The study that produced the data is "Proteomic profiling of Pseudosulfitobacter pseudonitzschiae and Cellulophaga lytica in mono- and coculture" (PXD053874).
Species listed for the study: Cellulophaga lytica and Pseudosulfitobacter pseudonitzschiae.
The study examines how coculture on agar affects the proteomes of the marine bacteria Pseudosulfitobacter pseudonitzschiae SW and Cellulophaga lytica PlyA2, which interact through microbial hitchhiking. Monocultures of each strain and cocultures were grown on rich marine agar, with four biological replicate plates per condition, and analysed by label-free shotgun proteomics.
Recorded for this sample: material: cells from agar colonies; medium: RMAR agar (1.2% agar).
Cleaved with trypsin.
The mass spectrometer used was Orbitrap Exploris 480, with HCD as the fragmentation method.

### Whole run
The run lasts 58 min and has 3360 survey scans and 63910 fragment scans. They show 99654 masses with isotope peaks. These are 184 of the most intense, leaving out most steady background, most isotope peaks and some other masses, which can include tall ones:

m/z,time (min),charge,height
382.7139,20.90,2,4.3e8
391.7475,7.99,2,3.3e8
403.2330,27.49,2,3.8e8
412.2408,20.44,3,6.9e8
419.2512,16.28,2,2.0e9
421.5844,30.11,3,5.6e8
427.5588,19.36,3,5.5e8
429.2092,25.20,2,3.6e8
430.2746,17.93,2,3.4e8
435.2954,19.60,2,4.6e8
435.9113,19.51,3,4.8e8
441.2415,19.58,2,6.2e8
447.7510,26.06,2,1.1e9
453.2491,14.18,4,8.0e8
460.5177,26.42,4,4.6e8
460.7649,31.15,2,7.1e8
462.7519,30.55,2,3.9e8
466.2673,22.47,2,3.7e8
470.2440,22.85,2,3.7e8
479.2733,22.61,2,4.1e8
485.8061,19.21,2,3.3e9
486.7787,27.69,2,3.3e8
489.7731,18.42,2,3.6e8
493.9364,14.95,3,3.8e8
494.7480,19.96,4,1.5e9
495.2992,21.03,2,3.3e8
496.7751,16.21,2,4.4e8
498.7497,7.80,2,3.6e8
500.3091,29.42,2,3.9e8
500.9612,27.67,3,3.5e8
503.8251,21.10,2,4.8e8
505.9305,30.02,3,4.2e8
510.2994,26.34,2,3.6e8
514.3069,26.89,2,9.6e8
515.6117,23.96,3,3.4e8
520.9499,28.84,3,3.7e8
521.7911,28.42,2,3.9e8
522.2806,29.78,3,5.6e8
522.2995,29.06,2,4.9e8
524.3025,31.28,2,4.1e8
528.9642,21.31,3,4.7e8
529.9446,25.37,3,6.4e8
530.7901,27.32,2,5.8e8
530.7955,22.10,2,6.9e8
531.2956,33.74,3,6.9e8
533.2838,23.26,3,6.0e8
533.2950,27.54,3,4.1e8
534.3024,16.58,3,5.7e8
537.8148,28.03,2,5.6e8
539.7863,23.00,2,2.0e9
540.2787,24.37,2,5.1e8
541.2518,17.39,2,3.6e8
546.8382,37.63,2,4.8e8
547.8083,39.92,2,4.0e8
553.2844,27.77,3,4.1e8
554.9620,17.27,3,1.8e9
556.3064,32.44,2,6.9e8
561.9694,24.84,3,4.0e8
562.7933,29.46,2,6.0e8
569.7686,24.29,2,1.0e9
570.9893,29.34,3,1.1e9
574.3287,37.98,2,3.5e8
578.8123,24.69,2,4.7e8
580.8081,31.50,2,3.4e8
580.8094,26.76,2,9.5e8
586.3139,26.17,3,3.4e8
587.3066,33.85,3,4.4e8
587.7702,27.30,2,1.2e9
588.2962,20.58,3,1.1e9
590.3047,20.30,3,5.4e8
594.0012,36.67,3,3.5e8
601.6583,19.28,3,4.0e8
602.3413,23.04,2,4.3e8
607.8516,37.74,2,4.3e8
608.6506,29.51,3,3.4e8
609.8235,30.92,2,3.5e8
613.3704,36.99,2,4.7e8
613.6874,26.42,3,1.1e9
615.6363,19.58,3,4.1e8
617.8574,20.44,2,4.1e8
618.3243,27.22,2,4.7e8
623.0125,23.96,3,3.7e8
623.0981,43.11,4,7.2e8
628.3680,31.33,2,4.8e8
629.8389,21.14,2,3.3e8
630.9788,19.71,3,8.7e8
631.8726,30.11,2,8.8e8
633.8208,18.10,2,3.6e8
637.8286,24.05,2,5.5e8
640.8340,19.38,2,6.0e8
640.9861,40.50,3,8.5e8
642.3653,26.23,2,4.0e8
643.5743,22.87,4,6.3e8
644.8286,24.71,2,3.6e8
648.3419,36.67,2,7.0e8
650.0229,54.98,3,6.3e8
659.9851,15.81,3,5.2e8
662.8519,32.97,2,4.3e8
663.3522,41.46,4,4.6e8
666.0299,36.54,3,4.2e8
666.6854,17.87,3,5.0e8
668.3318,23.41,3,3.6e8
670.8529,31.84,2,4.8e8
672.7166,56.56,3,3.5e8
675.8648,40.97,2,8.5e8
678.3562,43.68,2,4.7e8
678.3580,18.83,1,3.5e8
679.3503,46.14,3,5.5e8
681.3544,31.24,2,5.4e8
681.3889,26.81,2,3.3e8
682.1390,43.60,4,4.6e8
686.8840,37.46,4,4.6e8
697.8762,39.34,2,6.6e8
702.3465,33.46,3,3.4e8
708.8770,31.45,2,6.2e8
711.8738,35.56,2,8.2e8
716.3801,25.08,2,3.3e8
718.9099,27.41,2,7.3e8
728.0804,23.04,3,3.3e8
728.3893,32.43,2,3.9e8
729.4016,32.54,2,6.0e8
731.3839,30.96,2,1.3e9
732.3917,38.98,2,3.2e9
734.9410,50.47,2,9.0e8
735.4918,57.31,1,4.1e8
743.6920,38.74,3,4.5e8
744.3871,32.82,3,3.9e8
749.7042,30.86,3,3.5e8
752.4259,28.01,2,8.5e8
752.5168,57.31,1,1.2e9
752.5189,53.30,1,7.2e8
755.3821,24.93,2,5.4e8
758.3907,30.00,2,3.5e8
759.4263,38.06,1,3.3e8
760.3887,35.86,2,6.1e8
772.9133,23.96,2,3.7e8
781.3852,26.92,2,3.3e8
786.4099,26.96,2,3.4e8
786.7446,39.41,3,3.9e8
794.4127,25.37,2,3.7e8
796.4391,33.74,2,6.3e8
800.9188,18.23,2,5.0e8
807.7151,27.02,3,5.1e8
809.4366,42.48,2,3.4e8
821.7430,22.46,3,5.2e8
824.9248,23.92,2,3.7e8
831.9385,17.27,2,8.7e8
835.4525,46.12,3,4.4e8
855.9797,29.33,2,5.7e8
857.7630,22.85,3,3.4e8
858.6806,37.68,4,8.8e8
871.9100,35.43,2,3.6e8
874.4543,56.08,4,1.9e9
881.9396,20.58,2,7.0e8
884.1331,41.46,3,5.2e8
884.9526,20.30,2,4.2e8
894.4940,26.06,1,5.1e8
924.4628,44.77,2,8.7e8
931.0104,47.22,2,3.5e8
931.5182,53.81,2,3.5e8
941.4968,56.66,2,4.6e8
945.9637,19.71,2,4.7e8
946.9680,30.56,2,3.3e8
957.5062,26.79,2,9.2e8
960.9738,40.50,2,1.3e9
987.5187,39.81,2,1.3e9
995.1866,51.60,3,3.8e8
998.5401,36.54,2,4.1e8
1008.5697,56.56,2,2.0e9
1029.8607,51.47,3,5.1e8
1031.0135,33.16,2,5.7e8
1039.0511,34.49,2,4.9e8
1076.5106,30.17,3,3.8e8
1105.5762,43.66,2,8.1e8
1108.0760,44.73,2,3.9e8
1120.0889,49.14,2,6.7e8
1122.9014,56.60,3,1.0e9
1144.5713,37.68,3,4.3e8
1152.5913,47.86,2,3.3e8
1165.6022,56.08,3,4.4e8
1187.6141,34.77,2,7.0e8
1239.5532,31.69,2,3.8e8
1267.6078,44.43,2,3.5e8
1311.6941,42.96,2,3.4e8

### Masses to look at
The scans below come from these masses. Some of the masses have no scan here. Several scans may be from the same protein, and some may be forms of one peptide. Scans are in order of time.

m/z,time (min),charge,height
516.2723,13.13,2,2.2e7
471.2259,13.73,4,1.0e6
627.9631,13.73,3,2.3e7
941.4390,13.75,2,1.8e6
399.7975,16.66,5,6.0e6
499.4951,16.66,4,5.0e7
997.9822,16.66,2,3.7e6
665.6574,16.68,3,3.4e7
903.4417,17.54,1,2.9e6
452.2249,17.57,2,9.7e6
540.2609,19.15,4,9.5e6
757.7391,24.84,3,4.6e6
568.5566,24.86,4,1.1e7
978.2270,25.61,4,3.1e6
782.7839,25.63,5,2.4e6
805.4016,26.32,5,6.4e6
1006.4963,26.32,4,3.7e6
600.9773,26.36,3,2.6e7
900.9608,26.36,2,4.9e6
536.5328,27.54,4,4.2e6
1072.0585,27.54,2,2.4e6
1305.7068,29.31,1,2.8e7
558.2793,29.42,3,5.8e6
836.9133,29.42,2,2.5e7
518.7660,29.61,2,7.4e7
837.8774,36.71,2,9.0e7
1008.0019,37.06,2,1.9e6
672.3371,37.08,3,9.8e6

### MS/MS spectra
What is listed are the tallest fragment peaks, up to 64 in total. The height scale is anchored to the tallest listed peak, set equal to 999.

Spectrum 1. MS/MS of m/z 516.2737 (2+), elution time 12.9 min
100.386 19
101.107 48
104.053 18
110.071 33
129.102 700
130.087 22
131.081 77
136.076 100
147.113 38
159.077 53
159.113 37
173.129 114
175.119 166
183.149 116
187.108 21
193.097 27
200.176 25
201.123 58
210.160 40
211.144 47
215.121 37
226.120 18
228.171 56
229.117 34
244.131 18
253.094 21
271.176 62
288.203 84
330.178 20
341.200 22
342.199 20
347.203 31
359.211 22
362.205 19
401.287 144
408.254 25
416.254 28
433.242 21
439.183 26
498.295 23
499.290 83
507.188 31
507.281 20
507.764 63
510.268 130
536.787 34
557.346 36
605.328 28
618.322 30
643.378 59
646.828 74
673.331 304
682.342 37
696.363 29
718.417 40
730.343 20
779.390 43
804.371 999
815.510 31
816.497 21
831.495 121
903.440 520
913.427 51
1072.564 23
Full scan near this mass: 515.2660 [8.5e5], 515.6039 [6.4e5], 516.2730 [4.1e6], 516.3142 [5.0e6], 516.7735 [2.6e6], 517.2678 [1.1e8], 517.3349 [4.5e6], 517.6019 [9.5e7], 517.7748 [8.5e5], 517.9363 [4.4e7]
Suggested sequence: KVMYYTAR [confident, 99%]
From: Dipeptidyl-peptidase IV (Celly_3275, F0RF75)
Peak labels: {"101.107": "a1", "104.053": "imm M", "136.076": "imm Y", "175.119": "y1", "200.176": "a2", "210.160": "b2-H2O", "211.144": "b2-NH3", "228.171": "b2", "330.178": "y3-NH3", "341.200": "b3-H2O", "347.203": "y3", "359.211": "b3", "510.268": "y4", "673.331": "y5", "804.371": "y6", "903.440": "y7"}

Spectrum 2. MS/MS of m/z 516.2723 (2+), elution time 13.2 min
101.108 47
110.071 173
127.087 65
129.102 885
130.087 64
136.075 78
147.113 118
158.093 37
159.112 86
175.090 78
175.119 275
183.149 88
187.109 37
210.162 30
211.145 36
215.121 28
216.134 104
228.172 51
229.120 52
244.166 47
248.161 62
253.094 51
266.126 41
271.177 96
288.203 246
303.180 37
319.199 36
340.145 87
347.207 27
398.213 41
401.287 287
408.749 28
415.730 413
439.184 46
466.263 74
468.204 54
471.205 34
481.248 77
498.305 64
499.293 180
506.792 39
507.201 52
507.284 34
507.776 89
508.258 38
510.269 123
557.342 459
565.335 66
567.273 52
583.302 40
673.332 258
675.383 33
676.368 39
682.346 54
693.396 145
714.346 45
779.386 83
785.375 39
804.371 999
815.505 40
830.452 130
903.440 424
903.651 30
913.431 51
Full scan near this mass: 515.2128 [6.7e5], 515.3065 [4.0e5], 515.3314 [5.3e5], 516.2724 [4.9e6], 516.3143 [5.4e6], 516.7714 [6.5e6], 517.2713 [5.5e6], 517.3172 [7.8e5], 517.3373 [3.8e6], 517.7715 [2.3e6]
The same precursor as scan 1 and at about the same time. The peaks in common include scan 1's b2, y1, y3, y4, y5, y6 and y7.
Suggested sequence: KVMYYTAR [confident, 99%]
From: Dipeptidyl-peptidase IV (Celly_3275, F0RF75)
Peak labels: {"101.108": "a1", "136.075": "imm Y", "158.093": "y1-NH3", "175.119": "y1", "210.162": "b2-H2O", "211.145": "b2-NH3", "228.172": "b2", "347.207": "y3", "510.269": "y4", "673.332": "y5", "804.371": "y6", "903.440": "y7"}

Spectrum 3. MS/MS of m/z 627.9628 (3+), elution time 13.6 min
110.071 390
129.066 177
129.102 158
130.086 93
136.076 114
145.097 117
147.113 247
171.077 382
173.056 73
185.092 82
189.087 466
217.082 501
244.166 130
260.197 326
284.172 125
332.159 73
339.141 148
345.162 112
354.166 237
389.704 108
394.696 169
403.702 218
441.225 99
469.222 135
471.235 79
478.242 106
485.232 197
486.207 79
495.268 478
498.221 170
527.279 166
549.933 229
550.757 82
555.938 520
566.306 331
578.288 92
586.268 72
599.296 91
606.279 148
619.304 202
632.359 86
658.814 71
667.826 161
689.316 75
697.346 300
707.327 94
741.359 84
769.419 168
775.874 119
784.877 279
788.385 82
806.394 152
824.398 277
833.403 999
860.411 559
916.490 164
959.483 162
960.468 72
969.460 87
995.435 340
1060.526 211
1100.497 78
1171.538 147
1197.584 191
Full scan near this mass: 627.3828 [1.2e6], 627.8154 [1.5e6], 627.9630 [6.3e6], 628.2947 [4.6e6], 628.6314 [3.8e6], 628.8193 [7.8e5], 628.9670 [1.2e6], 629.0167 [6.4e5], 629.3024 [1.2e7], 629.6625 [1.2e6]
Suggested sequence: TDPSFHHTVYMAPNHK [confident, 99%]
From: Dipeptidyl-peptidase IV (Celly_3275, F0RF75)
Peak labels: {"110.071": "imm H", "129.102": "y1-H2O", "130.086": "y1-NH3", "136.076": "imm Y", "147.113": "y1", "185.092": "internal PS", "189.087": "a2", "217.082": "b2", "284.172": "y2", "332.159": "internal PSF", "469.222": "internal PSFH", "478.242": "y4-NH3", "495.268": "y4", "555.938": "y14³⁺", "566.306": "y5", "599.296": "y10²⁺", "606.279": "internal PSFHH", "658.814": "y11-H2O²⁺", "667.826": "y11²⁺", "697.346": "y6", "707.327": "internal PSFHHT", "741.359": "y12²⁺", "775.874": "y13-H2O²⁺", "784.877": "y13²⁺", "824.398": "y14-H2O²⁺", "833.403": "y14²⁺", "860.411": "y7", "959.483": "y8", "1060.526": "y9", "1197.584": "y10"}

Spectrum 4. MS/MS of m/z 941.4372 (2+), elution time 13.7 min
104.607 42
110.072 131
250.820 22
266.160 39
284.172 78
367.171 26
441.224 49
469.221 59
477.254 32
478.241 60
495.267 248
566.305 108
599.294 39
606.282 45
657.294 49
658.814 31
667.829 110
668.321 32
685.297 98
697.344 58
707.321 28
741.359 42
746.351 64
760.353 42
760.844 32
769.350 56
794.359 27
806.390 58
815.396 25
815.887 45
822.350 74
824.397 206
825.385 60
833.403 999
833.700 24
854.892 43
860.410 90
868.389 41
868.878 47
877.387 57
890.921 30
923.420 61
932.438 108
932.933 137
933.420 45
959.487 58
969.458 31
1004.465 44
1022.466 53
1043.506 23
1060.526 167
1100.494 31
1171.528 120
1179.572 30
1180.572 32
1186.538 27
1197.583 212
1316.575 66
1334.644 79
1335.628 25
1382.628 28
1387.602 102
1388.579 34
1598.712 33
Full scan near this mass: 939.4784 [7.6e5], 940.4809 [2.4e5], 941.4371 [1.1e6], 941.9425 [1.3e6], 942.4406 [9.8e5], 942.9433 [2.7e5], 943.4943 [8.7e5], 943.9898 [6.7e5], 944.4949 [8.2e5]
Same neutral mass as scan 3, in a different charge state and at about the same time. Recurring here: scan 3's y7, y8, y9, y10, y10²⁺, y11²⁺, y12²⁺ and y14²⁺.
Suggested sequence: TDPSFHHTVYMAPNHK [confident, 99%]
From: Dipeptidyl-peptidase IV (Celly_3275, F0RF75)
Peak labels: {"110.072": "imm H", "266.160": "y2-H2O", "284.172": "y2", "469.221": "internal PSFH", "477.254": "y4-H2O", "478.241": "y4-NH3", "495.267": "y4", "566.305": "y5", "599.294": "y10²⁺", "606.282": "internal PSFHH", "658.814": "y11-H2O²⁺", "667.829": "y11²⁺", "685.297": "b6", "697.344": "y6", "741.359": "y12²⁺", "794.359": "a7", "822.350": "b7", "824.397": "y14-H2O²⁺", "833.403": "y14²⁺", "860.410": "y7", "868.389": "b15²⁺", "890.921": "y15²⁺", "932.438": "precursor-H2O²⁺", "932.933": "precursor-NH3²⁺", "959.487": "y8", "1004.465": "b9-H2O", "1022.466": "b9", "1043.506": "y9-NH3", "1060.526": "y9", "1179.572": "y10-H2O", "1180.572": "y10-NH3", "1197.583": "y10", "1316.575": "b11", "1334.644": "y11", "1387.602": "b12", "1598.712": "b14"}

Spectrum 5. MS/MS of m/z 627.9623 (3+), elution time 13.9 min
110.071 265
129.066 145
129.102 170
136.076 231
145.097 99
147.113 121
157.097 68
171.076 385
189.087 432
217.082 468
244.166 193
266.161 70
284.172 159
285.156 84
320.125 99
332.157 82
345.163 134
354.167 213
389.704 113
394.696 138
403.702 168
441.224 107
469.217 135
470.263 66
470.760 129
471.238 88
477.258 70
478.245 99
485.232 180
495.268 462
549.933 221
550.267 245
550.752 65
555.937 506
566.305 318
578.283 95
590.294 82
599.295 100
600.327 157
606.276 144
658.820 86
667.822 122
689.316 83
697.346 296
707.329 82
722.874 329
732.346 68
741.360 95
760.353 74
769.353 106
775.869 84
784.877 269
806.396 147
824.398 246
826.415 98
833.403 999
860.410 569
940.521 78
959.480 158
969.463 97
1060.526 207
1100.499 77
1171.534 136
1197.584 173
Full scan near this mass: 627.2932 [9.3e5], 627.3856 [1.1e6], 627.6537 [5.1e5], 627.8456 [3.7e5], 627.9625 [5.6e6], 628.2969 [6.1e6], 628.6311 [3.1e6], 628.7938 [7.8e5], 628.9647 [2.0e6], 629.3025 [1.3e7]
The same precursor as scan 3 and at about the same time. Recurring here: scan 3's y9, y10, y10²⁺, y11²⁺, y12²⁺, y13²⁺, y14²⁺ and y14³⁺.
Suggested sequence: TDPSFHHTVYMAPNHK [confident, 99%]
From: Dipeptidyl-peptidase IV (Celly_3275, F0RF75)
Peak labels: {"110.071": "imm H", "129.102": "y1-H2O", "136.076": "imm Y", "147.113": "y1", "189.087": "a2", "217.082": "b2", "266.161": "y2-H2O", "284.172": "y2", "469.217": "internal PSFH", "477.258": "y4-H2O", "478.245": "y4-NH3", "495.268": "y4", "555.937": "y14³⁺", "566.305": "y5", "590.294": "y10-H2O²⁺", "599.295": "y10²⁺", "606.276": "internal PSFHH", "658.820": "y11-H2O²⁺", "667.822": "y11²⁺", "697.346": "y6", "707.329": "internal PSFHHT", "741.360": "y12²⁺", "775.869": "y13-H2O²⁺", "784.877": "y13²⁺", "824.398": "y14-H2O²⁺", "833.403": "y14²⁺", "860.410": "y7", "959.480": "y8", "1060.526": "y9", "1197.584": "y10"}

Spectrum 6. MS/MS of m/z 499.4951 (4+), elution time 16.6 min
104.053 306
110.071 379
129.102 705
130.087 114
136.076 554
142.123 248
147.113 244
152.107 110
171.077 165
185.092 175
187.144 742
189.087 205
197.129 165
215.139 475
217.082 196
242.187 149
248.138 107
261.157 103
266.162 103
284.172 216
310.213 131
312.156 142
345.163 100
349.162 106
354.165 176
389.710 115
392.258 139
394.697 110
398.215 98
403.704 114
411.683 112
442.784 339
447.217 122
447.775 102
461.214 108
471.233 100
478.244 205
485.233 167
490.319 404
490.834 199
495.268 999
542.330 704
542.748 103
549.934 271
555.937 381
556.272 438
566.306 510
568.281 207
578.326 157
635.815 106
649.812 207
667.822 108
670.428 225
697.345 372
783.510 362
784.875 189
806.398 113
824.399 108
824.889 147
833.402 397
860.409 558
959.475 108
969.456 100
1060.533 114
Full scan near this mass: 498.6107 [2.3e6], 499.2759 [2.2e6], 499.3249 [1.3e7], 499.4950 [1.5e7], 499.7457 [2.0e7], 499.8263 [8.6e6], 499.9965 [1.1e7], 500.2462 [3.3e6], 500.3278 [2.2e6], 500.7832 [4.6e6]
Compared with scan 3, the neutral mass is about 113.08 Da heavier. The peaks in common include scan 3's y6, y7, y8, y9, y11²⁺, y13²⁺, y14²⁺ and y14³⁺.
Suggested sequence: LTDPSFHHTVYMAPNHK [confident, 99%]
From: Dipeptidyl-peptidase IV (Celly_3275, F0RF75)
Peak labels: {"104.053": "imm M", "110.071": "imm H", "129.102": "y1-H2O", "130.087": "y1-NH3", "136.076": "imm Y", "147.113": "y1", "185.092": "internal PS", "187.144": "a2", "189.087": "internal TD-CO", "197.129": "b2-H2O", "215.139": "b2", "217.082": "internal TD", "248.138": "y4²⁺", "266.162": "y2-H2O", "284.172": "y2", "312.156": "b3-H2O", "349.162": "internal PNH", "398.215": "y3", "478.244": "y4-NH3", "495.268": "y4", "555.937": "y14³⁺", "556.272": "y14³⁺ 13C", "566.306": "y5", "568.281": "b10²⁺", "649.812": "b11²⁺", "667.822": "y11²⁺", "697.345": "y6", "784.875": "y13²⁺", "824.399": "y14-H2O²⁺", "824.889": "y14-NH3²⁺", "833.402": "y14²⁺", "860.409": "y7", "959.475": "y8", "1060.533": "y9"}

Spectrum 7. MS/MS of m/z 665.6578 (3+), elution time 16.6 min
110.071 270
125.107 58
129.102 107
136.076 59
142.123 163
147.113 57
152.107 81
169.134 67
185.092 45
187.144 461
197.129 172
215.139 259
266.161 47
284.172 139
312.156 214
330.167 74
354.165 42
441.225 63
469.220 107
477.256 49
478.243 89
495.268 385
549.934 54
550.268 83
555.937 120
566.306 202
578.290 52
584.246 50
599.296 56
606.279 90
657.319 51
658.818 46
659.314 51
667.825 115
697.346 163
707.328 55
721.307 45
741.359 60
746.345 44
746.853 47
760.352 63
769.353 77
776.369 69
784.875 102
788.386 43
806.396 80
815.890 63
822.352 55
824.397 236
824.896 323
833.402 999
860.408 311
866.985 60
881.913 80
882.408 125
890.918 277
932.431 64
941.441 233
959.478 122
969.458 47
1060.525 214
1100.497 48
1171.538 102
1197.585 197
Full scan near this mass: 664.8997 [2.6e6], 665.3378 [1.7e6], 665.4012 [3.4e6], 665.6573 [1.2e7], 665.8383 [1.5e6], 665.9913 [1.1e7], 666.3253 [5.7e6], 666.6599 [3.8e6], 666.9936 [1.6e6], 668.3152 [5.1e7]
The same neutral mass as scan 6, in a different charge state and at about the same time. Recurring here: scan 6's y6, y7, y8, y9, y11²⁺, y13²⁺, y14²⁺ and y14³⁺.
Suggested sequence: LTDPSFHHTVYMAPNHK [confident, 99%]
From: Dipeptidyl-peptidase IV (Celly_3275, F0RF75)
Peak labels: {"110.071": "imm H", "129.102": "y1-H2O", "136.076": "imm Y", "147.113": "y1", "185.092": "internal PS", "187.144": "a2", "197.129": "b2-H2O", "215.139": "b2", "266.161": "y2-H2O", "284.172": "y2", "312.156": "b3-H2O", "330.167": "b3", "469.220": "internal PSFH", "477.256": "y4-H2O", "478.243": "y4-NH3", "495.268": "y4", "555.937": "y14³⁺", "566.306": "y5", "599.296": "y10²⁺", "606.279": "internal PSFHH", "658.818": "y11-H2O²⁺", "659.314": "y11-NH3²⁺", "667.825": "y11²⁺", "697.346": "y6", "707.328": "internal PSFHHT", "741.359": "y12²⁺", "776.369": "y13-NH3²⁺", "784.875": "y13²⁺", "824.397": "y14-H2O²⁺", "824.896": "y14-NH3²⁺", "833.402": "y14²⁺", "860.408": "y7", "881.913": "y15-H2O²⁺", "882.408": "y15-NH3²⁺", "890.918": "y15²⁺", "932.431": "y16-H2O²⁺", "941.441": "y16²⁺", "959.478": "y8", "1060.525": "y9", "1197.585": "y10"}

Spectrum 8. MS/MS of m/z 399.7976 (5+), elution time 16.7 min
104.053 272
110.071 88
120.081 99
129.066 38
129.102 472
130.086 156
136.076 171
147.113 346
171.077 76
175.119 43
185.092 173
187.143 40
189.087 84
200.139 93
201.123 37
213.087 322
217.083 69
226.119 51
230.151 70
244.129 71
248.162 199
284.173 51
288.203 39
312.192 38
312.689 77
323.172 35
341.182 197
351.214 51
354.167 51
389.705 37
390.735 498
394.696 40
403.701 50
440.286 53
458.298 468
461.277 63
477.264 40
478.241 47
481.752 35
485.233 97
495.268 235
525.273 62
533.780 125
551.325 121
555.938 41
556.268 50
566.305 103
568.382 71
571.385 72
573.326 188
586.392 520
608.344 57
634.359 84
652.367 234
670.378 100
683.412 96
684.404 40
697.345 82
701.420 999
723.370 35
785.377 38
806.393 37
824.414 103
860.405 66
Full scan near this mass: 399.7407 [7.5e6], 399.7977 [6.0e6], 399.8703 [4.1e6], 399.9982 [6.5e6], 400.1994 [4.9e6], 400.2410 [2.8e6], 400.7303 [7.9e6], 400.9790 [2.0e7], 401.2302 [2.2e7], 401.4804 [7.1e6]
Same neutral mass as scan 7, at another charge and at about the same time. Shared peaks include scan 7's y1, y2, y4, y5, y6, y7 and y14³⁺.
Suggested sequence: LTDPSFHHTVYMAPNHK [probable, 90%]
From: Dipeptidyl-peptidase IV (Celly_3275, F0RF75)
Peak labels: {"104.053": "imm M", "110.071": "imm H", "120.081": "imm F", "129.102": "y1-H2O", "130.086": "y1-NH3", "136.076": "imm Y", "147.113": "y1", "187.143": "a2", "284.173": "y2", "478.241": "y4-NH3", "495.268": "y4", "555.938": "y14³⁺", "556.268": "y14³⁺ 13C", "566.305": "y5", "697.345": "y6", "860.405": "y7"}

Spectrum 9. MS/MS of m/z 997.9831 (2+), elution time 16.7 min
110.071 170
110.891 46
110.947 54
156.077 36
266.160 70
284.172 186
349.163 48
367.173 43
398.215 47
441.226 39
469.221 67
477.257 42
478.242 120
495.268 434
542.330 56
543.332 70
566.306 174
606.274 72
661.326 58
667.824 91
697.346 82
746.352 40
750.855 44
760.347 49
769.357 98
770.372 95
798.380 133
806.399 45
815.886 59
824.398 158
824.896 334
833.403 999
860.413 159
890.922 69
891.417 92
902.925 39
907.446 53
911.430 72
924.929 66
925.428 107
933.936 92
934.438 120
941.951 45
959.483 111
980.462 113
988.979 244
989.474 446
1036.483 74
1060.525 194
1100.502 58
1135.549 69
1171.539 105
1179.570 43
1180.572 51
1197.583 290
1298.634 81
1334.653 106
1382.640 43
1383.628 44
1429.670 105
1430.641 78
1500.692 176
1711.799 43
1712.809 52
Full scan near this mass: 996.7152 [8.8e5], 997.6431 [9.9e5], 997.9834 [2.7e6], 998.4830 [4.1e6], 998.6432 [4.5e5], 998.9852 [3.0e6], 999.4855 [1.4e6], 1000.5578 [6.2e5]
Same neutral mass as scan 8, in a different charge state and at about the same time. Recurring here: scan 8's y2, y4, y5, y6 and y7.
Suggested sequence: LTDPSFHHTVYMAPNHK [confident, 99%]
From: Dipeptidyl-peptidase IV (Celly_3275, F0RF75)
Peak labels: {"110.071": "imm H", "266.160": "y2-H2O", "284.172": "y2", "349.163": "internal PNH", "398.215": "y3", "469.221": "internal PSFH", "477.257": "y4-H2O", "478.242": "y4-NH3", "495.268": "y4", "566.306": "y5", "661.326": "b6", "667.824": "y11²⁺", "697.346": "y6", "750.855": "b13²⁺", "798.380": "b7", "824.398": "y14-H2O²⁺", "824.896": "y14-NH3²⁺", "833.403": "y14²⁺", "860.413": "y7", "890.922": "y15²⁺", "891.417": "y15²⁺ 13C", "924.929": "b16²⁺", "925.428": "b16²⁺ 13C", "959.483": "y8", "988.979": "precursor-H2O²⁺", "989.474": "precursor-NH3²⁺", "1036.483": "b9", "1060.525": "y9", "1135.549": "b10", "1179.570": "y10-H2O", "1180.572": "y10-NH3", "1197.583": "y10", "1298.634": "b11", "1334.653": "y11", "1429.670": "b12", "1500.692": "b13", "1711.799": "b15", "1712.809": "b15 13C"}

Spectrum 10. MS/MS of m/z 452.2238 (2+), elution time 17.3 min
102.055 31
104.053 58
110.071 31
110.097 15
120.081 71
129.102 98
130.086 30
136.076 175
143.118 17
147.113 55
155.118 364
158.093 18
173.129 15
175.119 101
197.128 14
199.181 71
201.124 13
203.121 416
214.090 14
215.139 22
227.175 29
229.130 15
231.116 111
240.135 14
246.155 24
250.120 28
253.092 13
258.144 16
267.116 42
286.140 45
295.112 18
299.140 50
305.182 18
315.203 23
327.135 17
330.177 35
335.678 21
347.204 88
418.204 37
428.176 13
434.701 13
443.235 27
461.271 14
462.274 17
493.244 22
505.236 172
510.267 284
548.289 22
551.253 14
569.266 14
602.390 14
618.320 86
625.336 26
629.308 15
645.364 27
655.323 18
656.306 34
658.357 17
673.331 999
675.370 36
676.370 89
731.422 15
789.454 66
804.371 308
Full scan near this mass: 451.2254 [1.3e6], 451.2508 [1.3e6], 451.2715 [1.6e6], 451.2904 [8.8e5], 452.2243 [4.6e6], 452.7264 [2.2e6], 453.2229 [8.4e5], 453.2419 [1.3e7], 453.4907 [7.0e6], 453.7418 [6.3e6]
Against scan 2, the neutral mass is about 128.10 Da lighter. The peaks in common include that scan's y1, y3, y4, y5 and y6.
Suggested sequence: VMYYTAR [confident, 99%]
From: Dipeptidyl-peptidase IV (Celly_3275, F0RF75)
Peak labels: {"104.053": "imm M", "136.076": "imm Y", "158.093": "y1-NH3", "175.119": "y1", "203.121": "a2", "229.130": "y2-NH3", "231.116": "b2", "246.155": "y2", "267.116": "internal MY-CO", "295.112": "internal MY", "299.140": "internal YY-CO", "327.135": "internal YY", "330.177": "y3-NH3", "347.204": "y3", "493.244": "y4-NH3", "510.267": "y4", "655.323": "y5-H2O", "656.306": "y5-NH3", "673.331": "y5", "804.371": "y6"}

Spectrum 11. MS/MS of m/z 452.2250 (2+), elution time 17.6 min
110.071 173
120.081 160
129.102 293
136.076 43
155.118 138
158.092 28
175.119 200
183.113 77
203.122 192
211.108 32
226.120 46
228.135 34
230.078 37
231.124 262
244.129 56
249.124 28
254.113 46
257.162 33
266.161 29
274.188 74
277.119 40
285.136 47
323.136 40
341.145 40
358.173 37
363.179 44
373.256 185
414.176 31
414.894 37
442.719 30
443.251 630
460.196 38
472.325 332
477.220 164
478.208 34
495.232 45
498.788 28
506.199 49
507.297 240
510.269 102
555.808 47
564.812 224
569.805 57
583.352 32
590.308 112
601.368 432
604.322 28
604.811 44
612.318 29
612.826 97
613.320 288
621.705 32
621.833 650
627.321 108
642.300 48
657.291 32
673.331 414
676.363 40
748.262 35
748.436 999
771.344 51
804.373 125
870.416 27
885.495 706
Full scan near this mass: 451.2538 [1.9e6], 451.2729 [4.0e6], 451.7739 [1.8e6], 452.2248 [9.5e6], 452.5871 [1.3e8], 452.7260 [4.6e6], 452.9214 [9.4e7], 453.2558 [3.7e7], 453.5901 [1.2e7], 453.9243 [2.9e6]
The same precursor as scan 10 and at about the same time. Shared peaks include that scan's y1, y4, y5 and y6.
Suggested sequence: VMYYTAR [probable, 90%]
From: Dipeptidyl-peptidase IV (Celly_3275, F0RF75)
Peak labels: {"136.076": "imm Y", "158.092": "y1-NH3", "175.119": "y1", "203.122": "a2", "510.269": "y4", "673.331": "y5", "804.373": "y6"}
Likely co-fragmented peptide: INDKHFEVVVR/3 at m/z 452.59, with b2 228.135, y2 274.188, y3 373.256, y4 472.325, y5 601.368, y6 748.436, y7 885.495

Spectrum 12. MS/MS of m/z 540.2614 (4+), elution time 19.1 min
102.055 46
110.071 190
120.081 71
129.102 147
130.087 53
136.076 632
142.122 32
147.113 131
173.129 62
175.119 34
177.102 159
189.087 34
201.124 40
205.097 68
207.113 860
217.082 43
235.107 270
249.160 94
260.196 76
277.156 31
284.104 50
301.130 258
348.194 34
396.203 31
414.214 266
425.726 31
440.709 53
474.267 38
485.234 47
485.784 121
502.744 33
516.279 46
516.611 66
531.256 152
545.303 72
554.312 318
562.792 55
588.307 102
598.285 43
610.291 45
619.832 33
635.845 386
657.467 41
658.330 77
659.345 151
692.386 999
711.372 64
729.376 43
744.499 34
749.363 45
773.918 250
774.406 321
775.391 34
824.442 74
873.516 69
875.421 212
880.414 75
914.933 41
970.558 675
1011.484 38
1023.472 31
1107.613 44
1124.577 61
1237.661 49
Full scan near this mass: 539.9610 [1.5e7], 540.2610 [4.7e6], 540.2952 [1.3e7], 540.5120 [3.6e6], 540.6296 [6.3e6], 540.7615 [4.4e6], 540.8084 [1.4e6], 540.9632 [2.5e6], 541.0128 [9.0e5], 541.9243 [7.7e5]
Against scan 9, the neutral mass is about 163.06 Da heavier. Shifted by that mass, divided by the ion's charge: scan 9's y4 to 658.330 (y5 here), y7 to 1023.472 (y8 here), y11²⁺ to 749.363 (y12²⁺ here), y14²⁺ to 914.933 (y15²⁺ here).
Suggested sequence: LTDPSFHHTVYMAPNHKY [possible, 50%]
From: Dipeptidyl-peptidase IV (Celly_3275, F0RF75), if the peptide is right
Peak labels: {"110.071": "imm H", "120.081": "imm F", "136.076": "imm Y", "610.291": "y15³⁺", "658.330": "y5", "749.363": "y12²⁺", "914.933": "y15²⁺", "1023.472": "y8"}

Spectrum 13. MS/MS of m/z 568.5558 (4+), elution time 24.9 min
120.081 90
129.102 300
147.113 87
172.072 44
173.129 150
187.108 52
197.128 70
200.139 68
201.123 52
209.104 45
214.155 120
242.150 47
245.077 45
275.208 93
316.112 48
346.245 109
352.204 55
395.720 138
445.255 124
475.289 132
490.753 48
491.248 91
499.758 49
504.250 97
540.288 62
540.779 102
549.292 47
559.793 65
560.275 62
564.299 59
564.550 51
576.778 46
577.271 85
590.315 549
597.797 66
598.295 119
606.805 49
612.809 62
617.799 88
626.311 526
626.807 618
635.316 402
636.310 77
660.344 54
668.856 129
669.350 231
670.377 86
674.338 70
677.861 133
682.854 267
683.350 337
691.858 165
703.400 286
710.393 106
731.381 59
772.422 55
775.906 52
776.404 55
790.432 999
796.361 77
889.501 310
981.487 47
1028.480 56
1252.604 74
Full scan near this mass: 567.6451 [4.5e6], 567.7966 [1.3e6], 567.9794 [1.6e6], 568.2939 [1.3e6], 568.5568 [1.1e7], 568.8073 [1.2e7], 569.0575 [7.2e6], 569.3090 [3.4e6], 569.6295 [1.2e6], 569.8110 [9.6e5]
Suggested sequence: QLTKHNFEVDGIVSIDEAKK [confident, 99%]
From: Dipeptidyl-peptidase IV (Celly_3275, F0RF75)
Peak labels: {"120.081": "imm F", "129.102": "y1-H2O", "147.113": "y1", "173.129": "internal SI-CO", "187.108": "internal VS", "200.139": "internal AK", "201.123": "internal SI", "214.155": "a2", "242.150": "b2", "245.077": "internal DE", "275.208": "y2", "316.112": "internal DEA", "346.245": "y3", "352.204": "y6²⁺", "395.720": "y7²⁺", "445.255": "y8²⁺", "475.289": "y4", "490.753": "b8-H2O²⁺", "491.248": "b8-NH3²⁺", "499.758": "b8²⁺", "540.288": "b9-H2O²⁺", "540.779": "b9-NH3²⁺", "549.292": "b9²⁺", "564.299": "precursor-NH3⁴⁺", "564.550": "precursor-NH3⁴⁺ 13C", "590.315": "y5", "597.797": "b10-H2O²⁺", "598.295": "b10-NH3²⁺", "606.805": "b10²⁺", "626.311": "b11-H2O²⁺", "626.807": "b11-NH3²⁺", "635.316": "b11²⁺", "682.854": "b12-H2O²⁺", "683.350": "b12-NH3²⁺", "691.858": "b12²⁺", "703.400": "y6", "772.422": "y7-H2O", "775.906": "b14-H2O²⁺", "776.404": "b14-H2O²⁺ 13C", "790.432": "y7", "889.501": "y8", "981.487": "b8-NH3", "1252.604": "b11-NH3"}

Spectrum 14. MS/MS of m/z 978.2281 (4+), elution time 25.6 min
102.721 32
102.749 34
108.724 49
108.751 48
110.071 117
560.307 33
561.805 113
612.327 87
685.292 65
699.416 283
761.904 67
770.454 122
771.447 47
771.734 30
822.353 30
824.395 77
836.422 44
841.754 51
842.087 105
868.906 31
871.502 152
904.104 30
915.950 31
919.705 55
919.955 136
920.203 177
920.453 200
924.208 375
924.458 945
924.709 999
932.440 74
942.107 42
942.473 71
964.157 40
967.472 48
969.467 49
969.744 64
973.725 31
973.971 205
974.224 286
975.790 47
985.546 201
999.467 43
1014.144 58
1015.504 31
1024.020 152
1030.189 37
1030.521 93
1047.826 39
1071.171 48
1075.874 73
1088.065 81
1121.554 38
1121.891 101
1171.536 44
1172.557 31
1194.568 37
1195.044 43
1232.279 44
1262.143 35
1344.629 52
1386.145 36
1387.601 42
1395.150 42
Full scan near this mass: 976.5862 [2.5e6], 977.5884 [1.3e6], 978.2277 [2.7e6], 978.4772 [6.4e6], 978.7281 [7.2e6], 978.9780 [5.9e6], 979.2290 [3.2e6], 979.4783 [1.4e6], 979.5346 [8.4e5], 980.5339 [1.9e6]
Compared with scan 4, this peptide measures about 2028.02 Da heavier. The peaks in common include that scan's b6, b7 and b12.
Suggested sequence: TDPSFHHTVYMAPNHKYFVDVAETHNTAPVTNLR [probable, 90%]
From: Dipeptidyl-peptidase IV (Celly_3275, F0RF75)
Peak labels: {"110.071": "imm H", "561.805": "y10²⁺", "612.327": "y11²⁺", "685.292": "b6", "699.416": "y6", "761.904": "y14²⁺", "770.454": "y7", "822.353": "b7", "841.754": "y22³⁺", "842.087": "y22³⁺ 13C", "871.502": "y8", "924.208": "y32⁴⁺", "924.458": "y32⁴⁺ 13C", "924.709": "y32⁴⁺ 13C2", "932.440": "b16²⁺", "942.473": "y17²⁺", "973.725": "precursor-H2O⁴⁺", "973.971": "precursor-NH3⁴⁺", "974.224": "precursor-NH3⁴⁺ 13C", "975.790": "b25³⁺", "985.546": "y9", "1015.504": "y18-NH3²⁺", "1024.020": "y18²⁺", "1030.189": "y27³⁺", "1030.521": "y27³⁺ 13C", "1071.171": "b28³⁺", "1075.874": "y28³⁺", "1088.065": "y19²⁺", "1121.554": "y29³⁺", "1121.891": "y29³⁺ 13C", "1194.568": "b20²⁺", "1262.143": "y22²⁺", "1386.145": "b24-NH3²⁺", "1387.601": "b12"}

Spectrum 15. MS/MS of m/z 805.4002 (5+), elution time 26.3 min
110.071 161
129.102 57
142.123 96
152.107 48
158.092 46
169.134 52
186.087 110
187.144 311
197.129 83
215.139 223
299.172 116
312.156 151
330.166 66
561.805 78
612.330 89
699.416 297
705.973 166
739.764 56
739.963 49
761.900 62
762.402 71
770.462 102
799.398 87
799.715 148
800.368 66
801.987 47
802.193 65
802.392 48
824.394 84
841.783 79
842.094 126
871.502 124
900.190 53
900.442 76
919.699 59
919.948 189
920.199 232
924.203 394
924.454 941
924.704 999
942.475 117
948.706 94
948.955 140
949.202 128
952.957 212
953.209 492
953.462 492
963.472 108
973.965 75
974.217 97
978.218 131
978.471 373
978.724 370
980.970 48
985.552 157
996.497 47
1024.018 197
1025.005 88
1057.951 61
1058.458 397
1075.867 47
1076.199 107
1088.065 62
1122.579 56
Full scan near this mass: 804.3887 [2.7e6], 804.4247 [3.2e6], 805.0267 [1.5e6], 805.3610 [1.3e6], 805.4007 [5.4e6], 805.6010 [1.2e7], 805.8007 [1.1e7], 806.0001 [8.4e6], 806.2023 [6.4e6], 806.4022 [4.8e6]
Relative to scan 14, this peptide measures about 113.08 Da heavier. The peaks in common include that scan's y9, y10²⁺, y11²⁺, y14²⁺, y17²⁺, y18²⁺, y19²⁺ and y28³⁺.
Suggested sequence: LTDPSFHHTVYMAPNHKYFVDVAETHNTAPVTNLR [probable, 90%]
From: Dipeptidyl-peptidase IV (Celly_3275, F0RF75)
Peak labels: {"110.071": "imm H", "158.092": "y1-NH3", "187.144": "a2", "197.129": "b2-H2O", "215.139": "b2", "312.156": "b3-H2O", "330.166": "b3", "561.805": "y10²⁺", "612.330": "y11²⁺", "699.416": "y6", "761.900": "y14²⁺", "762.402": "y14²⁺ 13C", "770.462": "y7", "801.987": "precursor-NH3⁵⁺", "802.193": "precursor-NH3⁵⁺ 13C", "802.392": "precursor-NH3⁵⁺ 13C2", "871.502": "y8", "942.475": "y17²⁺", "963.472": "y25³⁺", "985.552": "y9", "996.497": "y26³⁺", "1024.018": "y18²⁺", "1075.867": "y28³⁺", "1076.199": "y28³⁺ 13C", "1088.065": "y19²⁺"}

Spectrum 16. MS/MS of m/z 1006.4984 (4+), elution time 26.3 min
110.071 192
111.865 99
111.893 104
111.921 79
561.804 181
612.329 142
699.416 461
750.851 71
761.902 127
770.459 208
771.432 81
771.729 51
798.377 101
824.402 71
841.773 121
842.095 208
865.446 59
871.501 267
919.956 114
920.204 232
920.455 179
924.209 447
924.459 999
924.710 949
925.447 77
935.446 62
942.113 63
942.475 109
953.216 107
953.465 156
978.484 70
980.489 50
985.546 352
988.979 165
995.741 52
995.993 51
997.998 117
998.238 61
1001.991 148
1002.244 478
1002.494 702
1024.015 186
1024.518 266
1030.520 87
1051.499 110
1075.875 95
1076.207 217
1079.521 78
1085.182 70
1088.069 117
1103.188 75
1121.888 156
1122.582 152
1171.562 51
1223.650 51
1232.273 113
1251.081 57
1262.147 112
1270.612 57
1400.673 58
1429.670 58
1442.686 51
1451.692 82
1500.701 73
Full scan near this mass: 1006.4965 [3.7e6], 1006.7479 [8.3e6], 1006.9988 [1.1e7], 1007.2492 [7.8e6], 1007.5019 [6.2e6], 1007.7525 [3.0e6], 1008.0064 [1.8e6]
Same neutral mass as scan 15, in a different charge state and at about the same time. Recurring here: that scan's y9, y10²⁺, y11²⁺, y14²⁺, y17²⁺, y18²⁺, y19²⁺ and y28³⁺.
Suggested sequence: LTDPSFHHTVYMAPNHKYFVDVAETHNTAPVTNLR [probable, 90%]
From: Dipeptidyl-peptidase IV (Celly_3275, F0RF75)
Peak labels: {"110.071": "imm H", "561.804": "y10²⁺", "612.329": "y11²⁺", "699.416": "y6", "750.851": "b13²⁺", "761.902": "y14²⁺", "770.459": "y7", "798.377": "b7", "841.773": "y22³⁺", "865.446": "y23³⁺", "871.501": "y8", "924.209": "y32⁴⁺", "924.459": "y32⁴⁺ 13C", "924.710": "y32⁴⁺ 13C2", "935.446": "b8", "942.475": "y17²⁺", "985.546": "y9", "988.979": "b17²⁺", "1001.991": "precursor-H2O⁴⁺", "1002.244": "precursor-NH3⁴⁺", "1002.494": "precursor-NH3⁴⁺ 13C", "1024.015": "y18²⁺", "1024.518": "y18²⁺ 13C", "1051.499": "b27³⁺", "1075.875": "y28³⁺", "1076.207": "y28³⁺ 13C", "1085.182": "b28³⁺", "1088.069": "y19²⁺", "1223.650": "y11", "1251.081": "b21²⁺", "1262.147": "y22²⁺", "1400.673": "b24²⁺", "1429.670": "b12", "1442.686": "b25-NH3²⁺", "1500.701": "b13"}

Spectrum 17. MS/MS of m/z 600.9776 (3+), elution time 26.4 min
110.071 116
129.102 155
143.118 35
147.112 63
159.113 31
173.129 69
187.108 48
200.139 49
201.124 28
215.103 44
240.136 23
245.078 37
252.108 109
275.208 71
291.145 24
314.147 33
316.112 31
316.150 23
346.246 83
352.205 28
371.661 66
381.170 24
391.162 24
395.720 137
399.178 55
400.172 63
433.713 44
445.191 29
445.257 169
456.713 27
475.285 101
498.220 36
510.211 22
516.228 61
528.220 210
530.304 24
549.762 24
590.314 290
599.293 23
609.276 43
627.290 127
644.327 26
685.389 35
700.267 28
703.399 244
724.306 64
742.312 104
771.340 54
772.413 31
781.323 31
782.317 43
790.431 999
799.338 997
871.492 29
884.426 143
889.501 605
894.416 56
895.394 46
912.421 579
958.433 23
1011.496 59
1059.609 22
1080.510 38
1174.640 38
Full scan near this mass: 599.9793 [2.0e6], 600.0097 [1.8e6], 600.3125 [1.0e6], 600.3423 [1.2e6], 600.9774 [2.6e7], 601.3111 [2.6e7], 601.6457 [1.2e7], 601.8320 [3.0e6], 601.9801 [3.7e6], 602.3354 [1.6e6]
Against scan 13, this peptide measures about 470.28 Da lighter. The peaks in common include scan 13's y4, y5, y6, y6²⁺, y7, y7²⁺, y8 and y8²⁺. Moved by the same mass, divided by the ion's charge: that scan's b9²⁺ to 314.147 (b5²⁺ here), b10²⁺ to 371.661 (b6²⁺ here), b11²⁺ to 400.172 (b7²⁺ here), b12²⁺ to 456.713 (b8²⁺ here).
Suggested sequence: HNFEVDGIVSIDEAKK [confident, 99%]
From: Dipeptidyl-peptidase IV (Celly_3275, F0RF75)
Peak labels: {"110.071": "imm H", "129.102": "y1-H2O", "147.112": "y1", "159.113": "internal VS-CO", "173.129": "internal SI-CO", "187.108": "internal VS", "200.139": "internal AK", "201.124": "internal SI", "215.103": "internal VD", "245.078": "internal DE", "252.108": "b2", "275.208": "y2", "314.147": "b5²⁺", "316.112": "internal DEA", "316.150": "internal SID", "346.246": "y3", "352.205": "y6²⁺", "371.661": "b6²⁺", "381.170": "b3-H2O", "391.162": "b7-H2O²⁺", "395.720": "y7²⁺", "399.178": "b3", "400.172": "b7²⁺", "445.191": "internal SIDE", "445.257": "y8²⁺", "456.713": "b8²⁺", "475.285": "y4", "510.211": "b4-H2O", "528.220": "b4", "530.304": "y10²⁺", "549.762": "b10²⁺", "590.314": "y5", "599.293": "a5", "609.276": "b5-H2O", "627.290": "b5", "685.389": "y6-H2O", "703.399": "y6", "724.306": "b6-H2O", "742.312": "b6", "771.340": "a7", "772.413": "y7-H2O", "781.323": "b7-H2O", "782.317": "b7-NH3", "790.431": "y7", "799.338": "b7", "871.492": "y8-H2O", "884.426": "a8", "889.501": "y8", "894.416": "b8-H2O", "895.394": "b8-NH3", "912.421": "b8", "1011.496": "b9", "1059.609": "y10", "1080.510": "b10-H2O", "1174.640": "y11"}

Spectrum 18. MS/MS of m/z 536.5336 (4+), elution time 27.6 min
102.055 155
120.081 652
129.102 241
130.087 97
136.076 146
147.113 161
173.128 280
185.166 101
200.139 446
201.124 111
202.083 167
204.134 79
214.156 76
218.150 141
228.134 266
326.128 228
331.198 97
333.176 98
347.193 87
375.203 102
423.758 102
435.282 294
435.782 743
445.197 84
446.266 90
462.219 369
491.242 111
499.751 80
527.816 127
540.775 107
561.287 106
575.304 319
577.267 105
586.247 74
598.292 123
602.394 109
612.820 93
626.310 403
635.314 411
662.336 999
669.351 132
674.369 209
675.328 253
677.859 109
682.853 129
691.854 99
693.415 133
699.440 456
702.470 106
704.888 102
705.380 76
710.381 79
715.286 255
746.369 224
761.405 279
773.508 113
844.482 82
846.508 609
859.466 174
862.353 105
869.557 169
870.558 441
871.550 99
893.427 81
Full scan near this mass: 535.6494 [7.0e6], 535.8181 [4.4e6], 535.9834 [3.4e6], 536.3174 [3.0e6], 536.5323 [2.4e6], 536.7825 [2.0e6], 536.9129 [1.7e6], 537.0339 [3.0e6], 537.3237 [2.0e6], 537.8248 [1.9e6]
Against scan 13, this peptide measures about 128.09 Da lighter. Recurring here: that scan's b11²⁺, b12²⁺ and y1. Shifted by that mass: scan 13's y3 to 218.150 (y2 here), y4 to 347.193 (y3 here), y5 to 462.219 (y4 here), y6 to 575.304 (y5 here), y7 to 662.336 (y6 here).
Suggested sequence: QLTKHNFEVDGIVSIDEAK [confident, 99%]
From: Dipeptidyl-peptidase IV (Celly_3275, F0RF75)
Peak labels: {"102.055": "imm E", "120.081": "imm F", "129.102": "y1-H2O", "130.087": "y1-NH3", "147.113": "y1", "200.139": "y2-H2O", "201.124": "y2-NH3", "214.156": "a2", "218.150": "y2", "347.193": "y3", "445.197": "y4-NH3", "462.219": "y4", "491.242": "b8-NH3²⁺", "540.775": "b9-NH3²⁺", "575.304": "y5", "598.292": "b10-NH3²⁺", "626.310": "b11-H2O²⁺", "635.314": "b11²⁺", "662.336": "y6", "682.853": "b12-H2O²⁺", "691.854": "b12²⁺", "761.405": "y7"}
Likely co-fragmented peptide: GHMPYEFANDIEGK/3 at m/z 536.58, with y2 204.134, b3 326.128, y3 333.176, y5 561.287, b5 586.247, y6 675.328, b6 715.286, y7 746.369, b7 862.353

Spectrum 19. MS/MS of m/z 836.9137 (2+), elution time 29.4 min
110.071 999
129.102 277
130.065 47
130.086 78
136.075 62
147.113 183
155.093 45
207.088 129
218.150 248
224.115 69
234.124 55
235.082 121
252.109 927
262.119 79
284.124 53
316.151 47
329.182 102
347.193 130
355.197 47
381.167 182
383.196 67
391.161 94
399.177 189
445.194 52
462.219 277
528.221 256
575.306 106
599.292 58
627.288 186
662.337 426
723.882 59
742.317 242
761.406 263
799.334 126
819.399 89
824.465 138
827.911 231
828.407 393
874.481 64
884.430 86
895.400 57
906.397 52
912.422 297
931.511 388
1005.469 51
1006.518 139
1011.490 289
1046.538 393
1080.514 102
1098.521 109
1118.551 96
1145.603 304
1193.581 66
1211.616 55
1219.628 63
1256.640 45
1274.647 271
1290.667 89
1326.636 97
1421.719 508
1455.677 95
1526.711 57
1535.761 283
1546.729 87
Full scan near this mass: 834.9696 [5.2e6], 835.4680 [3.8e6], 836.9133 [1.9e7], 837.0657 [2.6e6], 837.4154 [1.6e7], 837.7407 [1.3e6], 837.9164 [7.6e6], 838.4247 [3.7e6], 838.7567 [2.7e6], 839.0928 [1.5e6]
Relative to scan 17, the neutral mass is about 128.10 Da lighter. Shared peaks include scan 17's b3, b4, b5, b6, b7, b8, b9 and y1. Moved by the same mass: that scan's y3 to 218.150 (y2 here), y4 to 347.193 (y3 here), y5 to 462.219 (y4 here), y6 to 575.306 (y5 here), y7 to 662.337 (y6 here).
Suggested sequence: HNFEVDGIVSIDEAK [confident, 99%]
From: Dipeptidyl-peptidase IV (Celly_3275, F0RF75)
Peak labels: {"110.071": "imm H", "129.102": "y1-H2O", "130.086": "y1-NH3", "147.113": "y1", "218.150": "y2", "224.115": "a2", "234.124": "internal NF-CO", "235.082": "b2-NH3", "252.109": "b2", "262.119": "internal NF", "316.151": "internal SID", "329.182": "y3-H2O", "347.193": "y3", "381.167": "b3-H2O", "391.161": "internal NFE", "399.177": "b3", "445.194": "y4-NH3", "462.219": "y4", "528.221": "b4", "575.306": "y5", "599.292": "a5", "627.288": "b5", "662.337": "y6", "742.317": "b6", "761.406": "y7", "799.334": "b7", "827.911": "precursor-H2O²⁺", "828.407": "precursor-NH3²⁺", "874.481": "y8", "884.430": "a8", "895.400": "b8-NH3", "912.422": "b8", "931.511": "y9", "1011.490": "b9", "1046.538": "y10", "1080.514": "b10-H2O", "1098.521": "b10", "1145.603": "y11", "1211.616": "b11", "1256.640": "y12-H2O", "1274.647": "y12", "1326.636": "b12", "1421.719": "y13", "1455.677": "b13", "1526.711": "b14", "1535.761": "y14"}

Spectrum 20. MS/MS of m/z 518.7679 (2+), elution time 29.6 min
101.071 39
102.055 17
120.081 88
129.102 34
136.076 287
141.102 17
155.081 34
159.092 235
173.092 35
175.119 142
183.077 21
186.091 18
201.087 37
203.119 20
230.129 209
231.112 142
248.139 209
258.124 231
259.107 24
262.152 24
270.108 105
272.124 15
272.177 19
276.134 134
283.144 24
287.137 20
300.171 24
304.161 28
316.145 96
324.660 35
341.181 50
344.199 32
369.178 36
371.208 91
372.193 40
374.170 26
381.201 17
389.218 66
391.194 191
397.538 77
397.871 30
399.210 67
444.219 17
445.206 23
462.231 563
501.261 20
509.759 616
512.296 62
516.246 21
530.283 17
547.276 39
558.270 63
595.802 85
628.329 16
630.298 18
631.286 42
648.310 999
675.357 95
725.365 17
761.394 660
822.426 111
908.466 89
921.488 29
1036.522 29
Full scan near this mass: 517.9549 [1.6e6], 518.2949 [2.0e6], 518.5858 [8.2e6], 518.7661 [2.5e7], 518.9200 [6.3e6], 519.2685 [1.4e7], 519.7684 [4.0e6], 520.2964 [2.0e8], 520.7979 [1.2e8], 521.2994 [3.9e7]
Suggested sequence: QFIWASER [confident, 99%]
From: Dipeptidyl-peptidase IV (Celly_3275, F0RF75)
Peak labels: {"101.071": "a1", "102.055": "imm E", "120.081": "imm F", "159.092": "imm W", "175.119": "y1", "248.139": "a2", "258.124": "b2-H2O", "259.107": "b2-NH3", "272.177": "internal IW-CO", "276.134": "b2", "287.137": "y2-NH3", "300.171": "internal IW", "304.161": "y2", "316.145": "y5-NH3²⁺", "324.660": "y5²⁺", "371.208": "b3-H2O", "372.193": "b3-NH3", "374.170": "y3-NH3", "381.201": "y6²⁺", "389.218": "b3", "391.194": "y3", "444.219": "y4-H2O", "445.206": "y4-NH3", "462.231": "y4", "509.759": "precursor-H2O²⁺", "558.270": "b4-NH3", "628.329": "b5-H2O", "630.298": "y5-H2O", "631.286": "y5-NH3", "648.310": "y5", "761.394": "y6", "908.466": "y7", "1036.522": "precursor"}

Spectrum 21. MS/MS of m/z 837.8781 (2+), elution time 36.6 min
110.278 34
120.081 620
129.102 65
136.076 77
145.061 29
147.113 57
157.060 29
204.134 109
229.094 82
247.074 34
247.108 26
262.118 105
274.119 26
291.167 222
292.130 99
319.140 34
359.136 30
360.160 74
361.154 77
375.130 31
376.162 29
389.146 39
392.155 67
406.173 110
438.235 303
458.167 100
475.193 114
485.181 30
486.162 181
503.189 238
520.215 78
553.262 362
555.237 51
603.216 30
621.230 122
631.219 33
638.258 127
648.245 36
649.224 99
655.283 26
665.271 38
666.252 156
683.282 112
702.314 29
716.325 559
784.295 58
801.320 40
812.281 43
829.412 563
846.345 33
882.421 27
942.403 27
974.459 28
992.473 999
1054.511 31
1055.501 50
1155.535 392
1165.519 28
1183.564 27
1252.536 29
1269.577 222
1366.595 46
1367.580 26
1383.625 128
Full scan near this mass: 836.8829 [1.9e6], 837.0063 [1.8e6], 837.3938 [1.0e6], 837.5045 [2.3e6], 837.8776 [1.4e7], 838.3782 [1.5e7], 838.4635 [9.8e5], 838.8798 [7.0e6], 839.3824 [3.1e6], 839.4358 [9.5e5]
Suggested sequence: SGFNNYYLYDFSGK [confident, 99%]
From: Dipeptidyl-peptidase IV (Celly_3275, F0RF75)
Peak labels: {"120.081": "imm F", "129.102": "y1-H2O", "136.076": "imm Y", "145.061": "b2", "147.113": "y1", "204.134": "y2", "229.094": "internal NN", "262.118": "internal FN", "274.119": "b3-H2O", "291.167": "y3", "292.130": "b3", "319.140": "internal GFN", "376.162": "internal FNN", "389.146": "b4-NH3", "392.155": "internal NNY", "406.173": "b4", "438.235": "y4", "503.189": "b5-NH3", "520.215": "b5", "553.262": "y5", "655.283": "a6", "665.271": "b6-H2O", "666.252": "b6-NH3", "683.282": "b6", "716.325": "y6", "829.412": "y7", "846.345": "b7", "942.403": "b8-NH3", "974.459": "y8-H2O", "992.473": "y8", "1155.535": "y9", "1269.577": "y10", "1383.625": "y11"}

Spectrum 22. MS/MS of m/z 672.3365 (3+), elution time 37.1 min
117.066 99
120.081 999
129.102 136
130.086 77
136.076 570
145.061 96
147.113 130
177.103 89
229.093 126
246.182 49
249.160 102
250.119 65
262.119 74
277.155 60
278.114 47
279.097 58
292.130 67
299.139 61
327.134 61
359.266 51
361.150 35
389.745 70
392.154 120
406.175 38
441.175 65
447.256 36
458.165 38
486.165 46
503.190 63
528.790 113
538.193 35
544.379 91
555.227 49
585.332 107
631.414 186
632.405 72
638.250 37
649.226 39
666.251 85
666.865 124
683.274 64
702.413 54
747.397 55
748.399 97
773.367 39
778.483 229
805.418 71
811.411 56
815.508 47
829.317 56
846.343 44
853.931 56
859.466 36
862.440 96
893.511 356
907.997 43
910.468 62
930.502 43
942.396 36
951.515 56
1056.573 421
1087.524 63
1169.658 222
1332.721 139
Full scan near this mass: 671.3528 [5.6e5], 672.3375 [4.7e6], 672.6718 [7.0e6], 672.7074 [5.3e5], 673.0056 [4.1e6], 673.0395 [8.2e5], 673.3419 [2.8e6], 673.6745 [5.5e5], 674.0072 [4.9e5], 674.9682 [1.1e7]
Relative to scan 21, the neutral mass is about 340.25 Da heavier. Shared peaks include that scan's b2, b3, b4, b6, b7 and y1. Moved by the same mass: that scan's y2 to 544.379 (y5 here), y3 to 631.414 (y6 here), y4 to 778.483 (y7 here), y5 to 893.511 (y8 here), y6 to 1056.573 (y9 here).
Suggested sequence: SGFNNYYLYDFSGKLVK [confident, 99%]
From: Dipeptidyl-peptidase IV (Celly_3275, F0RF75)
Peak labels: {"117.066": "a2", "120.081": "imm F", "129.102": "y1-H2O", "130.086": "y1-NH3", "136.076": "imm Y", "145.061": "b2", "147.113": "y1", "229.093": "internal NN", "246.182": "y2", "249.160": "internal YL-CO", "250.119": "internal NY-CO", "262.119": "internal FN", "277.155": "internal YL", "278.114": "internal NY", "279.097": "internal YD", "292.130": "b3", "299.139": "internal YY-CO", "327.134": "internal YY", "359.266": "y3", "389.745": "y7²⁺", "392.154": "internal NNY", "406.175": "b4", "441.175": "internal NYY", "447.256": "y8²⁺", "503.190": "b5-NH3", "528.790": "y9²⁺", "544.379": "y5", "585.332": "y10²⁺", "631.414": "y6", "666.251": "b6-NH3", "666.865": "y11²⁺", "683.274": "b6", "748.399": "y12²⁺", "778.483": "y7", "805.418": "y13²⁺", "829.317": "b7-NH3", "846.343": "b7", "853.931": "y14-NH3²⁺", "862.440": "y14²⁺", "893.511": "y8", "942.396": "b8-NH3", "1056.573": "y9", "1169.658": "y10", "1332.721": "y11"}

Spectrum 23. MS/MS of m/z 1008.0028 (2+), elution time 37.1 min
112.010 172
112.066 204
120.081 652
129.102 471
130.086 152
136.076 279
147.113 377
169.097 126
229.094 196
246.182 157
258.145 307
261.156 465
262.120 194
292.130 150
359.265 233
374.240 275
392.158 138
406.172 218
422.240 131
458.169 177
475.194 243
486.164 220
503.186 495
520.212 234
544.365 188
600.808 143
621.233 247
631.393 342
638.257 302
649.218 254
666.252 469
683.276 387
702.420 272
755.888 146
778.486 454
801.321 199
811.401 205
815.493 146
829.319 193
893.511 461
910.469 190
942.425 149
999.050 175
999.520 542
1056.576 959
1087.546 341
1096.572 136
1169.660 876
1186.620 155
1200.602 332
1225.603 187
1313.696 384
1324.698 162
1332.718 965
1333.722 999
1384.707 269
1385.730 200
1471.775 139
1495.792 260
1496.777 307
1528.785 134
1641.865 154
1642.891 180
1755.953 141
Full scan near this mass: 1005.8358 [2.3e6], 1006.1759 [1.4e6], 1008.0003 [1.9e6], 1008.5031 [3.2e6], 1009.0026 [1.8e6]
Same neutral mass as scan 22, at another charge and at about the same time. Recurring here: scan 22's y1, y2, y3, y7, y8, y9, y10 and y11.
Suggested sequence: SGFNNYYLYDFSGKLVK [confident, 99%]
From: Dipeptidyl-peptidase IV (Celly_3275, F0RF75)
Peak labels: {"120.081": "imm F", "129.102": "y1-H2O", "130.086": "y1-NH3", "136.076": "imm Y", "147.113": "y1", "229.094": "internal NN", "246.182": "y2", "262.120": "internal FN", "292.130": "b3", "359.265": "y3", "392.158": "internal NNY", "406.172": "b4", "503.186": "b5-NH3", "520.212": "b5", "666.252": "b6-NH3", "683.276": "b6", "778.486": "y7", "829.319": "b7-NH3", "893.511": "y8", "1056.576": "y9", "1169.660": "y10", "1332.718": "y11", "1333.722": "y11 13C", "1495.792": "y12"}

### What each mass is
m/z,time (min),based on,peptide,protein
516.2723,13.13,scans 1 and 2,KVMYYTAR,Dipeptidyl-peptidase IV (F0RF75)
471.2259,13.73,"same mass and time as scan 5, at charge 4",TDPSFHHTVYMAPNHK,Dipeptidyl-peptidase IV (F0RF75)
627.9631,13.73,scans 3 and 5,TDPSFHHTVYMAPNHK,Dipeptidyl-peptidase IV (F0RF75)
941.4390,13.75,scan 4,TDPSFHHTVYMAPNHK,Dipeptidyl-peptidase IV (F0RF75)
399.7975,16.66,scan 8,LTDPSFHHTVYMAPNHK,Dipeptidyl-peptidase IV (F0RF75)
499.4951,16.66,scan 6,LTDPSFHHTVYMAPNHK,Dipeptidyl-peptidase IV (F0RF75)
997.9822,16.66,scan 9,LTDPSFHHTVYMAPNHK,Dipeptidyl-peptidase IV (F0RF75)
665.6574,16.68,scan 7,LTDPSFHHTVYMAPNHK,Dipeptidyl-peptidase IV (F0RF75)
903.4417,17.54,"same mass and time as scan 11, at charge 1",VMYYTAR,Dipeptidyl-peptidase IV (F0RF75)
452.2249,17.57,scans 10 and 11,VMYYTAR,Dipeptidyl-peptidase IV (F0RF75)
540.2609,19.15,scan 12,LTDPSFHHTVYMAPNHKY (uncertain),"Dipeptidyl-peptidase IV (F0RF75), if the peptide is right"
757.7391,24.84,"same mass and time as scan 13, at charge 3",QLTKHNFEVDGIVSIDEAKK,Dipeptidyl-peptidase IV (F0RF75)
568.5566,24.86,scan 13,QLTKHNFEVDGIVSIDEAKK,Dipeptidyl-peptidase IV (F0RF75)
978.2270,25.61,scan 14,TDPSFHHTVYMAPNHKYFVDVAETHNTAPVTNLR,Dipeptidyl-peptidase IV (F0RF75)
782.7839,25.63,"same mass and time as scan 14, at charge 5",TDPSFHHTVYMAPNHKYFVDVAETHNTAPVTNLR,Dipeptidyl-peptidase IV (F0RF75)
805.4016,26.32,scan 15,LTDPSFHHTVYMAPNHKYFVDVAETHNTAPVTNLR,Dipeptidyl-peptidase IV (F0RF75)
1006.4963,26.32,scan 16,LTDPSFHHTVYMAPNHKYFVDVAETHNTAPVTNLR,Dipeptidyl-peptidase IV (F0RF75)
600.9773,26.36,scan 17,HNFEVDGIVSIDEAKK,Dipeptidyl-peptidase IV (F0RF75)
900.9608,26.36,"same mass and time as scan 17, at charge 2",HNFEVDGIVSIDEAKK,Dipeptidyl-peptidase IV (F0RF75)
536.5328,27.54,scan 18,QLTKHNFEVDGIVSIDEAK,Dipeptidyl-peptidase IV (F0RF75)
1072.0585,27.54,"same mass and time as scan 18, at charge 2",QLTKHNFEVDGIVSIDEAK,Dipeptidyl-peptidase IV (F0RF75)
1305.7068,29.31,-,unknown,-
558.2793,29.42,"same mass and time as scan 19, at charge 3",HNFEVDGIVSIDEAK,Dipeptidyl-peptidase IV (F0RF75)
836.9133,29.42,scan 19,HNFEVDGIVSIDEAK,Dipeptidyl-peptidase IV (F0RF75)
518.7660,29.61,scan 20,QFIWASER,Dipeptidyl-peptidase IV (F0RF75)
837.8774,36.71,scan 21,SGFNNYYLYDFSGK,Dipeptidyl-peptidase IV (F0RF75)
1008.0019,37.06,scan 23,SGFNNYYLYDFSGKLVK,Dipeptidyl-peptidase IV (F0RF75)
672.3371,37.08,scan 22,SGFNNYYLYDFSGKLVK,Dipeptidyl-peptidase IV (F0RF75)

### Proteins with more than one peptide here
- Scans 1, 2, 3, 4, 5, 6, 7, 8, 9, 10, 11, 13, 14, 15, 16, 17, 18, 19, 20, 21, 22 and 23: 13 peptides of Dipeptidyl-peptidase IV (Celly_3275, F0RF75). These scans cover residues 310-361 and 384-418 of its 689 residues. Scan 12 may belong here too.